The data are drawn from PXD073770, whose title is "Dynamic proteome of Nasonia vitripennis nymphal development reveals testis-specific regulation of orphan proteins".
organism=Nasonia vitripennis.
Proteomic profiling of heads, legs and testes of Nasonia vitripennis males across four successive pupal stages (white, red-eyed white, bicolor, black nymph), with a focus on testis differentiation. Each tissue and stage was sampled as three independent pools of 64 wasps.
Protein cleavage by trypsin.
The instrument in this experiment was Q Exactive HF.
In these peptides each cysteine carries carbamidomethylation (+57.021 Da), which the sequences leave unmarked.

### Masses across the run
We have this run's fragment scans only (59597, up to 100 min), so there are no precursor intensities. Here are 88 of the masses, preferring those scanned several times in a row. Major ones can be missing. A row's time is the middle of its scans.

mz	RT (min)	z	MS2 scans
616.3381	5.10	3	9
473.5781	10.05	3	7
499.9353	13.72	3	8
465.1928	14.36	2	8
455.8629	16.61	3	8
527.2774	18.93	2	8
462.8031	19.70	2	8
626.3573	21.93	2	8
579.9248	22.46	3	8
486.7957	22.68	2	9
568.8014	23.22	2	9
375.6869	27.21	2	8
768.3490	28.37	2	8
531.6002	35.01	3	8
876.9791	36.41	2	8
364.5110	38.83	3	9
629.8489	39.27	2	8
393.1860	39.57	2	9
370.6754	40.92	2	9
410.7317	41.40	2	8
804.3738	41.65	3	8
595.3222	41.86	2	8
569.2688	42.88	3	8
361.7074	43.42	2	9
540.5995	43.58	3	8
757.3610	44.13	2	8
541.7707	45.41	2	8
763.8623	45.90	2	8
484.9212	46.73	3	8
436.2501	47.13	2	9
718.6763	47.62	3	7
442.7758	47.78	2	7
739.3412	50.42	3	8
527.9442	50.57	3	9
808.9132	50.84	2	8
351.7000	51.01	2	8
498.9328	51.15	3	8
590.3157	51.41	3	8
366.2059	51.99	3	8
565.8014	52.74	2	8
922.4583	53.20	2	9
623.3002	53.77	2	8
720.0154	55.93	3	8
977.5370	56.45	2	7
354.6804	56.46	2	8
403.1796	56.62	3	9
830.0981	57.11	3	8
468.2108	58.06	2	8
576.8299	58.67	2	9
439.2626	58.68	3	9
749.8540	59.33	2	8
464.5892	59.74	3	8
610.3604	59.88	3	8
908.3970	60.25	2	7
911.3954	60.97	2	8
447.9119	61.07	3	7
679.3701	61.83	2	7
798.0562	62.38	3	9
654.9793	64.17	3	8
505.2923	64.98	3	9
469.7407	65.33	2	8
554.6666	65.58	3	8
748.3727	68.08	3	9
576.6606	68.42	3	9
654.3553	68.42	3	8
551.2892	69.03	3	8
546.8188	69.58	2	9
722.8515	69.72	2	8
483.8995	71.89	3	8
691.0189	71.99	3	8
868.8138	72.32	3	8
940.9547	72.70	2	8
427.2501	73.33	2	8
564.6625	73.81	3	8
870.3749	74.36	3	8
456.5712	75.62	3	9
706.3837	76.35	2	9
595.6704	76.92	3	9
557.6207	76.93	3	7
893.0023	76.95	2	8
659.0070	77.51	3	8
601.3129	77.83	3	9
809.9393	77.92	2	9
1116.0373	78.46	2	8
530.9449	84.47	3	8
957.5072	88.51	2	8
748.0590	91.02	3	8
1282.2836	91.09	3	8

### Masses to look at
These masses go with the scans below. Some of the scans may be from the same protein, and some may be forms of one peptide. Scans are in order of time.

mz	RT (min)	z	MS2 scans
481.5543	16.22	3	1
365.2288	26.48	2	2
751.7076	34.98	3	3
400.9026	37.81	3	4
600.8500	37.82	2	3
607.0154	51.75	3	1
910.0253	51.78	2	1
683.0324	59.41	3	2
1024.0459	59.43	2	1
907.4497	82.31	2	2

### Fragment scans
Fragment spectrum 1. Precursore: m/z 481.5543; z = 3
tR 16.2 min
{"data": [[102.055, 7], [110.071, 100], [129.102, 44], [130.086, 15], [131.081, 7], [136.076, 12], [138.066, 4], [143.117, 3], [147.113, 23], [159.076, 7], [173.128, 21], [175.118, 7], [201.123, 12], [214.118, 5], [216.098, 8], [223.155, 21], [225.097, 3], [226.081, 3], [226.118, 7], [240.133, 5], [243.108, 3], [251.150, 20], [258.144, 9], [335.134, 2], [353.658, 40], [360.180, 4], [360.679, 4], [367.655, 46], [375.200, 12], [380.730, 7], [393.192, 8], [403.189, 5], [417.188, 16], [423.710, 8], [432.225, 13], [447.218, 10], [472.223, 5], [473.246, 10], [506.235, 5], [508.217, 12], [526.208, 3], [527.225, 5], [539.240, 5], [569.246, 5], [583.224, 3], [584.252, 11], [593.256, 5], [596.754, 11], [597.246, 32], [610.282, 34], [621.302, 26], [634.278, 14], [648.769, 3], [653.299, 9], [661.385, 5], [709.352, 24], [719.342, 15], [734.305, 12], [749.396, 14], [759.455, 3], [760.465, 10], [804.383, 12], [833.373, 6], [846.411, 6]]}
Suggested sequence: HLDCAHVYGNEK
Match confidence: near certain, 99%
Could also be: -
Source protein: NADP-dependent oxidoreductase domain-containing protein (A0A7M6UVA9)
Matched peaks:
immonium H: 110.071
b6++: 367.655
y1-H2O+: 129.102
y5+: 610.282
b5+: 597.246
y6+: 709.352
y1+: 147.113
a2+: 223.155
b2+: 251.150
b7++: 417.188
y1-NH3+: 130.086
b6+: 734.305
immonium Y: 136.076
y10++: 596.754
b10++: 584.252
y4+: 447.218
y11++: 653.299
y2-H2O+: 258.144
y7++: 423.710
immonium E: 102.055
b7+: 833.373
y7+: 846.411
a5+: 569.246
y9++: 539.240
b9++: 527.225
y5-NH3+: 593.256
b11++: 648.769
b4+: 526.208
internal-YGN: 335.134
Apparently also in the isolation window: VNKLDMSR [z=2] - y1+ 175.118, b2+ 214.118, y3+ 393.192, y4+ 508.217, y5+ 621.302, y6+ 749.396

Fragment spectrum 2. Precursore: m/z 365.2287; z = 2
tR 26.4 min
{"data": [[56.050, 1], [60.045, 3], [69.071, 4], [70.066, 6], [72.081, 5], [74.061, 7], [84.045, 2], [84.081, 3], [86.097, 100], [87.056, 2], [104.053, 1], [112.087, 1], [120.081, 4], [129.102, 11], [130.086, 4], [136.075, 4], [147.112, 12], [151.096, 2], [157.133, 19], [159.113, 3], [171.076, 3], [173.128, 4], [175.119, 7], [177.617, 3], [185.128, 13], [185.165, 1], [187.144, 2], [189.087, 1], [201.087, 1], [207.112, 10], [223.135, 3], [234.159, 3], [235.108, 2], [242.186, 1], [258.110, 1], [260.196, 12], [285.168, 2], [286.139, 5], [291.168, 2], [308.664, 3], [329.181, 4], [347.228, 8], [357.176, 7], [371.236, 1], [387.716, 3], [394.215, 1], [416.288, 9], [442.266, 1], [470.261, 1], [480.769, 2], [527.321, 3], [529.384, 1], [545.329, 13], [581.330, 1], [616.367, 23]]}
Suggested sequence: IAEGVIK
Match confidence: near certain, 99%
Could also be: -
Source protein: NADP-dependent oxidoreductase domain-containing protein (A0A7M6UVA9)
Matched peaks:
immonium L/I: 86.097
y6+: 616.367
a2+: 157.133
y5+: 545.329
b2+: 185.128
y2+: 260.196
y1+: 147.112
y1-H2O+: 129.102
y4+: 416.288
internal-AEGV: 357.176
internal-EGV: 286.139
immonium V: 72.081
y1-NH3+: 130.086
immonium K-NH3: 84.081
y5-H2O+: 527.321
immonium E-H2O: 84.045
internal-AE: 201.087
internal-AEG: 258.110
y2-H2O+: 242.186
b5+: 470.261
a5+: 442.266

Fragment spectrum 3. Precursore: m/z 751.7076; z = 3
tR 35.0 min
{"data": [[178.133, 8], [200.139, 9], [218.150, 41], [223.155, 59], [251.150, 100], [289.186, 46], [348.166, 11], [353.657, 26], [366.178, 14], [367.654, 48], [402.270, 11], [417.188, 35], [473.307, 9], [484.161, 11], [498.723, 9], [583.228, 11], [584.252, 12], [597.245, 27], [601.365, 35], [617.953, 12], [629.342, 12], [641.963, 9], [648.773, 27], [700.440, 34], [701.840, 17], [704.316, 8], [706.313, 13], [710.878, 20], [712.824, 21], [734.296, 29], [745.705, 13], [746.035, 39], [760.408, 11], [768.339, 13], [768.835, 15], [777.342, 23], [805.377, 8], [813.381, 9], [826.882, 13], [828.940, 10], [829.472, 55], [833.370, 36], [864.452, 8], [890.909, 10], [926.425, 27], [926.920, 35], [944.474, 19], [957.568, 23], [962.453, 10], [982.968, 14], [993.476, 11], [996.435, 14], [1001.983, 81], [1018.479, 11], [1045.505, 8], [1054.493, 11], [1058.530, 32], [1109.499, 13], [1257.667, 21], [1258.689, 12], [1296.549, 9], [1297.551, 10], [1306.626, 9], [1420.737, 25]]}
Compared with scan 1, the neutral mass is about 810.46 Da heavier. The peaks in common include scan 1's b2+, b5+, b6+, b6++, b7+, b7++, b10++ and b11++. Shifted by that mass, divided by the ion's charge: scan 1's y1+ to 957.568 (y10+ here), y4+ to 1257.667 (y13+ here), y5+ to 1420.737 (y14+ here), y7++ to 828.940 (y16++ here), y9++ to 944.474 (y18++ here).
Suggested sequence: HLDCAHVYGNEKEVGAAIAAK
Match confidence: near certain, 99%
Could also be: -
Source protein: NADP-dependent oxidoreductase domain-containing protein (A0A7M6UVA9)
Matched peaks:
b2+: 251.150
y19++: 1001.983
a2+: 223.155
y9+: 829.472
b6++: 367.654
y3+: 289.186
y2+: 218.150
precursor-NH3+++: 746.035
b7+: 833.370
y7+: 601.365
b7++: 417.188
b17++ isotope: 926.920
y8+: 700.440
y20++: 1058.530
b6+: 734.296
b5+: 597.245
b11++: 648.773
b17++: 926.425
y14+: 1420.737
y10+: 957.568
b13++: 777.342
y13+: 1257.667
b12++: 712.824
y14++: 710.878
y18++: 944.474
b13-NH3++: 768.835
b18++: 982.968
b8+: 996.435
b3+: 366.178
b13-H2O++: 768.339
precursor-H2O+++: 745.705
a6+: 706.313
b14++: 826.882
b10++: 584.252
y13++: 629.342
b3-H2O+: 348.166
y19-NH3++: 993.476
b19++: 1018.479
y4+: 402.270
y15++: 760.408
internal-DCAH: 484.161
y16++: 828.940
b16++: 890.909
b11+ isotope: 1297.551
y2-H2O+: 200.139
b8++: 498.723
b11+: 1296.549
y5+: 473.307
y17++: 864.452
b20-NH3++: 1045.505
a7+: 805.377
b12-NH3++: 704.316

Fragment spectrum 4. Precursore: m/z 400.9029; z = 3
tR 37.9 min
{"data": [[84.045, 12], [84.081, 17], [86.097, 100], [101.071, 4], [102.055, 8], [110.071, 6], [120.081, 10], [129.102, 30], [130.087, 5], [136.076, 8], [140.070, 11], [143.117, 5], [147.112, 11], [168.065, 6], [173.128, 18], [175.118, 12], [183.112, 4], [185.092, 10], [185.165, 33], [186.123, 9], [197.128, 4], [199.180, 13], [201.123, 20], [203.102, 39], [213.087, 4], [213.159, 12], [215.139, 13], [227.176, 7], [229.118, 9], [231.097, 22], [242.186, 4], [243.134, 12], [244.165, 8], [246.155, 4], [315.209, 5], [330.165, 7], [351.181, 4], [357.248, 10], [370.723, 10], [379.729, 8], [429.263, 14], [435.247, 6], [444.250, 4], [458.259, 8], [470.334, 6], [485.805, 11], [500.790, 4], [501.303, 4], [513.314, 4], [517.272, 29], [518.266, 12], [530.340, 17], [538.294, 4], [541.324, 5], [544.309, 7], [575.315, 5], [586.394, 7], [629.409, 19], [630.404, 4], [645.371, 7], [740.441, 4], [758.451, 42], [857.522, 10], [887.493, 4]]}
Suggested sequence: TELVEVNLRK
Match confidence: near certain, 99%
Could also be: -
Source protein: NADP-dependent oxidoreductase domain-containing protein (A0A7M6UVA9)
Matched peaks:
immonium L/I: 86.097
y6+: 758.451
a2+: 203.102
internal-LV-CO: 185.165
y1-H2O+: 129.102
b2+: 231.097
internal-VE-CO: 201.123
y5+: 629.409
y4+: 530.340
immonium K-NH3: 84.081
y7++: 429.263
internal-EL-CO: 215.139
internal-EL: 243.134
immonium E-H2O: 84.045
internal-LV: 213.159
y1+: 147.112
y8++: 485.805
y7+: 857.522
y6-H2O++: 370.723
internal-VE: 229.118
y6++: 379.729
immonium E: 102.055
y5++: 315.209
y9-H2O++: 541.324
y1-NH3+: 130.087
y6-H2O+: 740.441
b2-H2O+: 213.087
y4-NH3+: 513.314

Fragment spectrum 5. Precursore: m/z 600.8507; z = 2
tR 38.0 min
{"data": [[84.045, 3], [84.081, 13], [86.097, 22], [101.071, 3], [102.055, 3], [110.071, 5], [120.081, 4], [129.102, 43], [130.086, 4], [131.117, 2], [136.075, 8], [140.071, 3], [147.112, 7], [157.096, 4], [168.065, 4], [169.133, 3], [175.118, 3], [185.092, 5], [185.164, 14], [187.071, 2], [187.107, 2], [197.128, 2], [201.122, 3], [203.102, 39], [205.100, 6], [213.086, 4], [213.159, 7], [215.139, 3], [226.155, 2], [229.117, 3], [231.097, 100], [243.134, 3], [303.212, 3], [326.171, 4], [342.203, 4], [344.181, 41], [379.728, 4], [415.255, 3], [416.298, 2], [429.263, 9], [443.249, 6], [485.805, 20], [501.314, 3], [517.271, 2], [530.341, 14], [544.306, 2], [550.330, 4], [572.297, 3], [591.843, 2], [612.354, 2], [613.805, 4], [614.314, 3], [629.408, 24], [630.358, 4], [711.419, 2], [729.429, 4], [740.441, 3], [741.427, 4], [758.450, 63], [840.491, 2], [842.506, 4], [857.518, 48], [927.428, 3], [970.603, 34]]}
The same neutral mass as scan 4, in a different charge state and at about the same time. The peaks in common include that scan's y1+, y4+, y5+, y6+, y6++, y7+, y7++ and y8++.
Suggested sequence: TELVEVNLRK
Match confidence: near certain, 99%
Could also be: -
Source protein: NADP-dependent oxidoreductase domain-containing protein (A0A7M6UVA9)
Matched peaks:
b2+: 231.097
y6+: 758.450
y7+: 857.518
y1-H2O+: 129.102
b3+: 344.181
a2+: 203.102
y8+: 970.603
y5+: 629.408
immonium L/I: 86.097
y8++: 485.805
internal-LV-CO: 185.164
y4+: 530.341
immonium K-NH3: 84.081
y7++: 429.263
y1+: 147.112
internal-LV: 213.159
b4+: 443.249
b3-H2O+: 326.171
internal-ELV: 342.203
b2-H2O+: 213.086
y9++: 550.330
y1-NH3+: 130.086
y6++: 379.728
y6-NH3+: 741.427
immonium E: 102.055
a4+: 415.255
immonium E-H2O: 84.045
y6-H2O+: 740.441
internal-EL: 243.134
y2+: 303.212
internal-VE: 229.117
internal-VE-CO: 201.122
b5+: 572.297
internal-EL-CO: 215.139
y7-NH3+: 840.491
y3+: 416.298
precursor-H2O++: 591.843

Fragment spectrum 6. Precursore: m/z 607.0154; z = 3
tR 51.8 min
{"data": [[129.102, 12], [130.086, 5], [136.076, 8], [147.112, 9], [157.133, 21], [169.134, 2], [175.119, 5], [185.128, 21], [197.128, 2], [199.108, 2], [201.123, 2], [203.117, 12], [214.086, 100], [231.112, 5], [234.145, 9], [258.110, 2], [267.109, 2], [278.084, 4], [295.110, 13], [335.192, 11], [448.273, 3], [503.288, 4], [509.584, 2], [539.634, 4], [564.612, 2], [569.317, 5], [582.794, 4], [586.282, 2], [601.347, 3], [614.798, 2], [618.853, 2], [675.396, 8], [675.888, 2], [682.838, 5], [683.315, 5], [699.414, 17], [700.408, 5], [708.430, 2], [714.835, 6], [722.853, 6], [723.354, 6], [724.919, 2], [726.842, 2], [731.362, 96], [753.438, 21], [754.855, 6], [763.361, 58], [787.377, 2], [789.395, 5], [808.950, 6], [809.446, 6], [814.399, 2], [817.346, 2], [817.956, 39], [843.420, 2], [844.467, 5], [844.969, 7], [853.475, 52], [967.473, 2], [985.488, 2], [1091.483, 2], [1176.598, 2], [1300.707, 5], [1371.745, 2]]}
Suggested sequence: IAEGVIKREDLFITSK
Match confidence: near certain, 99%
Could also be: -
Source protein: NADP-dependent oxidoreductase domain-containing protein (A0A7M6UVA9)
Matched peaks:
y15++: 853.475
y14++: 817.956
a2+: 157.133
y13++: 753.438
b2+: 185.128
y1-H2O+: 129.102
y3+: 335.192
y2+: 234.145
y1+: 147.112
y11++: 675.396
y15-NH3++: 844.969
y14-NH3++: 809.446
y14-H2O++: 808.950
y15+++: 569.317
y15-H2O++: 844.467
y1-NH3+: 130.086
precursor-NH3+++: 601.347
y4+: 448.273
y12++: 724.919
b12+: 1371.745
y6+: 708.430
internal-AEG: 258.110
y10++: 618.853

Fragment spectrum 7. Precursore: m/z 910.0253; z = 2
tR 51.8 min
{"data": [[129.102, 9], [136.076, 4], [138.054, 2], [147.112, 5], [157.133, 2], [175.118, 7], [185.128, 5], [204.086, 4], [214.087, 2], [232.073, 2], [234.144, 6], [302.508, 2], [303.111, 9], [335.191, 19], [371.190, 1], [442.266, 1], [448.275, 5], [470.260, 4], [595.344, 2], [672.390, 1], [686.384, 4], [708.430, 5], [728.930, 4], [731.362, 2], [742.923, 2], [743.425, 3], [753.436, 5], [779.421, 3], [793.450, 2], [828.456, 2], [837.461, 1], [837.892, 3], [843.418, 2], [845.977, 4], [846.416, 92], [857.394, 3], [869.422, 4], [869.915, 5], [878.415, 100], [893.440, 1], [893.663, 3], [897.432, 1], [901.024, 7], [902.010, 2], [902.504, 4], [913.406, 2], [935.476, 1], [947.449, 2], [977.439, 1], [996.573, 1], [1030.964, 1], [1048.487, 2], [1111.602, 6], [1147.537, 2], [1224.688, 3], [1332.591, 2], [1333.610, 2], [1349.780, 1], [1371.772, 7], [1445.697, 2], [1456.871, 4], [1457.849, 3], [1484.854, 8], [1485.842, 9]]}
Same neutral mass as scan 6, in a different charge state and at about the same time. The peaks in common include that scan's b2+, b12+, y1+, y2+, y3+, y4+, y6+ and y13++.
Suggested sequence: IAEGVIKREDLFITSK
Match confidence: very likely, 90%
Could also be: -
Source protein: NADP-dependent oxidoreductase domain-containing protein (A0A7M6UVA9)
Matched peaks:
y3+: 335.191
y1-H2O+: 129.102
b13+: 1484.854
b12+: 1371.772
b10+: 1111.602
y2+: 234.144
y1+: 147.112
b2+: 185.128
y13++: 753.436
y4+: 448.275
y6+: 708.430
b5+: 470.260
b12++: 686.384
b11+: 1224.688
b13++ isotope: 743.425
b14++: 793.450
b13++: 742.923
a2+: 157.133
b15-NH3++: 828.456
y5+: 595.344
b4+: 371.190
a5+: 442.266
y8-NH3+: 935.476
y11+: 1349.780
b9+: 996.573

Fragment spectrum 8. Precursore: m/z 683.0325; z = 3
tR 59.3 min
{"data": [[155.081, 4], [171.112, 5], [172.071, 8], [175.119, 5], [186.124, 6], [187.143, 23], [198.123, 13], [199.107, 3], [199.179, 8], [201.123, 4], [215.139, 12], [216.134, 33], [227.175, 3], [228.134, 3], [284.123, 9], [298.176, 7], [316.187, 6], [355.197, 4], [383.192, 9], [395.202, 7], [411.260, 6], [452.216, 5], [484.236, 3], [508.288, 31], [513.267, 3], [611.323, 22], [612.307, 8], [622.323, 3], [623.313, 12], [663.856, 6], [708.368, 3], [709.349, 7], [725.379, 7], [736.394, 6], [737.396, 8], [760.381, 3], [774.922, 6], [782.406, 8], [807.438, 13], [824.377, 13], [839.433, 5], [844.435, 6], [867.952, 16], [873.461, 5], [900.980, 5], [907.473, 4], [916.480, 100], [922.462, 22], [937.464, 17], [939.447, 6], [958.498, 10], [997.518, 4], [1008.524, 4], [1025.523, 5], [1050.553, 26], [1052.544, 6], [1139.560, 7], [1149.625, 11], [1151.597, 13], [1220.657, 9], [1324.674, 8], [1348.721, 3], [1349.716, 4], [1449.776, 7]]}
Suggested sequence: SKPGEVTQAVKDAIDIGYR
Match confidence: near certain, 99%
Could also be: -
Source protein: NADP-dependent oxidoreductase domain-containing protein (A0A7M6UVA9)
Matched peaks:
y17++: 916.480
b2+: 216.134
y4+: 508.288
y9+: 1050.553
y8+: 922.462
y17+++: 611.323
y16++: 867.952
y7+: 807.438
b2-H2O+: 198.123
y5+: 623.313
y10+: 1149.625
internal-PGEV: 383.192
internal-PGE: 284.123
y11+: 1220.657
b12-NH3++: 612.307
y13++: 725.379
y3+: 395.202
y13+: 1449.776
y6+: 736.394
y14++: 774.922
y1+: 175.119
internal-AV: 171.112
y15++: 839.433
internal-VT: 201.123
b10+: 997.518
y12+ isotope: 1349.716
internal-PG: 155.081
y17-H2O++: 907.473
internal-PGEVT: 484.236
y12+: 1348.721
b2-NH3+: 199.107

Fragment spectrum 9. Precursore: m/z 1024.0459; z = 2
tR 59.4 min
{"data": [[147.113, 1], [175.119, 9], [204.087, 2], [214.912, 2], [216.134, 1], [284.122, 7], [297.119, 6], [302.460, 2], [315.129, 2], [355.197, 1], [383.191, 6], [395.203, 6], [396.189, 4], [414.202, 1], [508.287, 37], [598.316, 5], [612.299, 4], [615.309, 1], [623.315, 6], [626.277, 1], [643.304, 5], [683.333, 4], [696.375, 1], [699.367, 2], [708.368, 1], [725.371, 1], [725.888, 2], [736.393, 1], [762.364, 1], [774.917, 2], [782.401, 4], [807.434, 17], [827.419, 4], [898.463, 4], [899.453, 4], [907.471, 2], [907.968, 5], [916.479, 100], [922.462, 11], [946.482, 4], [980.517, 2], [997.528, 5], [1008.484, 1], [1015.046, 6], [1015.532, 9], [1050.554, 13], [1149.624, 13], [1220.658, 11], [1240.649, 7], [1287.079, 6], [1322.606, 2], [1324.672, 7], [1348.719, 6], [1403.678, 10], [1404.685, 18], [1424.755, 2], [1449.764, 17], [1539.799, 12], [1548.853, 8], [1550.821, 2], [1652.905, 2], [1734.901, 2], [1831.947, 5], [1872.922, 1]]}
Same neutral mass as scan 8, in a different charge state and at about the same time. The peaks in common include that scan's y8+, y9+, y10+, y11+, y12+, y13+, y14++ and y17++.
Suggested sequence: SKPGEVTQAVKDAIDIGYR
Match confidence: near certain, 99%
Could also be: -
Source protein: NADP-dependent oxidoreductase domain-containing protein (A0A7M6UVA9)
Matched peaks:
y17++: 916.479
y4+: 508.287
y13+: 1449.764
y7+: 807.434
y9+: 1050.554
y10+: 1149.624
b15+: 1539.799
y11+: 1220.658
y8+: 922.462
precursor-NH3++: 1015.532
y1+: 175.119
internal-PGE: 284.122
b12+: 1240.649
precursor-H2O++: 1015.046
internal-PGEV: 383.191
y12+: 1348.719
y3+: 395.203
y5+: 623.315
b10+: 997.528
b6+: 598.316
y17+: 1831.947
y17-NH3++: 907.968
b9+: 898.463
internal-PGEVTQ: 612.299
b8+: 827.419
y16+: 1734.901
y14++: 774.917
b7+: 699.367
y18++: 980.517
y17-H2O++: 907.471
b2+: 216.134
y6+: 736.393

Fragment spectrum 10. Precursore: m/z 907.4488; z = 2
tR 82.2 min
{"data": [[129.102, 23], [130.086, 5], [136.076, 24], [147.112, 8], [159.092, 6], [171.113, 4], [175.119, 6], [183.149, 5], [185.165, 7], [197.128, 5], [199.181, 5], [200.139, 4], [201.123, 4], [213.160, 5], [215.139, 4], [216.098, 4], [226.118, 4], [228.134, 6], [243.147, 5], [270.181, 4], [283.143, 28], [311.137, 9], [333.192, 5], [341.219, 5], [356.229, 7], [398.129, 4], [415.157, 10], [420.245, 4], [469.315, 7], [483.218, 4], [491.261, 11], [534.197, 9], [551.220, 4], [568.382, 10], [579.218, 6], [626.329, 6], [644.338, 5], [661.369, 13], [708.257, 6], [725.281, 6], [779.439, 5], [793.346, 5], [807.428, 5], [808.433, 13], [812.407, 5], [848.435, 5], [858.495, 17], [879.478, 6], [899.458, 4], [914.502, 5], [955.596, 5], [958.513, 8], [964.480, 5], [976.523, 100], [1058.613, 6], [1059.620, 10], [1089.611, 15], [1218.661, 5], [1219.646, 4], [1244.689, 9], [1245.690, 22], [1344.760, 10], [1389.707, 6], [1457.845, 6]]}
Suggested sequence: FYNGNEIPAFGLGTWK
Match confidence: near certain, 99%
Could also be: -
Source protein: NADP-dependent oxidoreductase domain-containing protein (A0A7M6UVA9)
Matched peaks:
y9+: 976.523
a2+: 283.143
immonium Y: 136.076
y1-H2O+: 129.102
y10+: 1089.611
y7+: 808.433
y6+: 661.369
y4+: 491.261
internal-NGNE: 415.157
b2+: 311.137
y9-H2O+: 958.513
y1+: 147.112
b5-NH3+: 579.218
b6+: 725.281
immonium W: 159.092
b6-NH3+: 708.257
internal-GLG: 228.134
y8+: 879.478
y13+: 1389.707
y2+: 333.192
y1-NH3+: 130.086
y11+: 1218.661
y6-NH3+: 644.338
internal-GL: 171.113

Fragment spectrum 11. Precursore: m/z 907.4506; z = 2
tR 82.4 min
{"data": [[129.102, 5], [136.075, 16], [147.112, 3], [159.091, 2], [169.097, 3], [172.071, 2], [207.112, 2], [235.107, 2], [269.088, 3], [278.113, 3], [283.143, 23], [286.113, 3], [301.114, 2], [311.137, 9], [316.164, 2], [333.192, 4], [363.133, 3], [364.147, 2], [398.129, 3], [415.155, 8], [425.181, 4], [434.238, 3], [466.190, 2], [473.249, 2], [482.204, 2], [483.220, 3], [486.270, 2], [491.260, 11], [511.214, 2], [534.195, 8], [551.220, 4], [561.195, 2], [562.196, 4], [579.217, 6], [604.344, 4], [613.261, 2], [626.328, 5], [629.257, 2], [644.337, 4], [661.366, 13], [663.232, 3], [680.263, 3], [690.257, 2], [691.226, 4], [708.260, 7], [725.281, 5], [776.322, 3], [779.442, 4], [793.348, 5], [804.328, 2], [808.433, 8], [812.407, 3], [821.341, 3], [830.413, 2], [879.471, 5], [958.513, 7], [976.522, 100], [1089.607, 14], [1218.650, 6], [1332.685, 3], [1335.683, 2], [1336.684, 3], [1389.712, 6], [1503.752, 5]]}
Same precursor as scan 10 and at about the same time. The peaks in common include that scan's y4+, y6+, y7+, y8+, y9+, y10+, y11+ and y13+.
Suggested sequence: FYNGNEIPAFGLGTWK
Match confidence: near certain, 99%
Could also be: -
Source protein: NADP-dependent oxidoreductase domain-containing protein (A0A7M6UVA9)
Matched peaks:
y9+: 976.522
a2+: 283.143
immonium Y: 136.075
y10+: 1089.607
y6+: 661.366
y4+: 491.260
b2+: 311.137
y7+: 808.433
internal-NGNE: 415.155
y9-H2O+: 958.513
b6-NH3+: 708.260
y11+: 1218.650
y13+: 1389.712
b5-NH3+: 579.217
b6+: 725.281
y1-H2O+: 129.102
y14+: 1503.752
y8+: 879.471
b3+: 425.181
y2+: 333.192
y5+: 604.344
y6-NH3+: 644.337
internal-YN: 278.113
internal-PA: 169.097
y12+: 1332.685
b7-NH3+: 821.341
y3+: 434.238
internal-NGN: 286.113
y1+: 147.112
internal-NG: 172.071
internal-PAFGL: 486.270
internal-GNE: 301.114
y4-H2O+: 473.249
immonium W: 159.091
y2-NH3+: 316.164
b4+: 482.204

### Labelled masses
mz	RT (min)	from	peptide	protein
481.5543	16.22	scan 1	HLDCAHVYGNEK	NADP-dependent oxidoreductase domain-containing protein (A0A7M6UVA9)
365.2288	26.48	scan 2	IAEGVIK	NADP-dependent oxidoreductase domain-containing protein (A0A7M6UVA9)
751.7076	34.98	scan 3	HLDCAHVYGNEKEVGAAIAAK	NADP-dependent oxidoreductase domain-containing protein (A0A7M6UVA9)
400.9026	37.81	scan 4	TELVEVNLRK	NADP-dependent oxidoreductase domain-containing protein (A0A7M6UVA9)
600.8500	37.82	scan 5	TELVEVNLRK	NADP-dependent oxidoreductase domain-containing protein (A0A7M6UVA9)
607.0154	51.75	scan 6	IAEGVIKREDLFITSK	NADP-dependent oxidoreductase domain-containing protein (A0A7M6UVA9)
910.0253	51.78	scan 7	IAEGVIKREDLFITSK	NADP-dependent oxidoreductase domain-containing protein (A0A7M6UVA9)
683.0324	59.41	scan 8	SKPGEVTQAVKDAIDIGYR	NADP-dependent oxidoreductase domain-containing protein (A0A7M6UVA9)
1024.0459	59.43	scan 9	SKPGEVTQAVKDAIDIGYR	NADP-dependent oxidoreductase domain-containing protein (A0A7M6UVA9)
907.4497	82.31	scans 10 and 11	FYNGNEIPAFGLGTWK	NADP-dependent oxidoreductase domain-containing protein (A0A7M6UVA9)

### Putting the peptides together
- Scans 1, 2, 3, 4, 5, 6, 7, 8, 9, 10 and 11: 7 peptides of NADP-dependent oxidoreductase domain-containing protein (A0A7M6UVA9). These scans cover residues 10-81 and 89-98 of its 318 residues.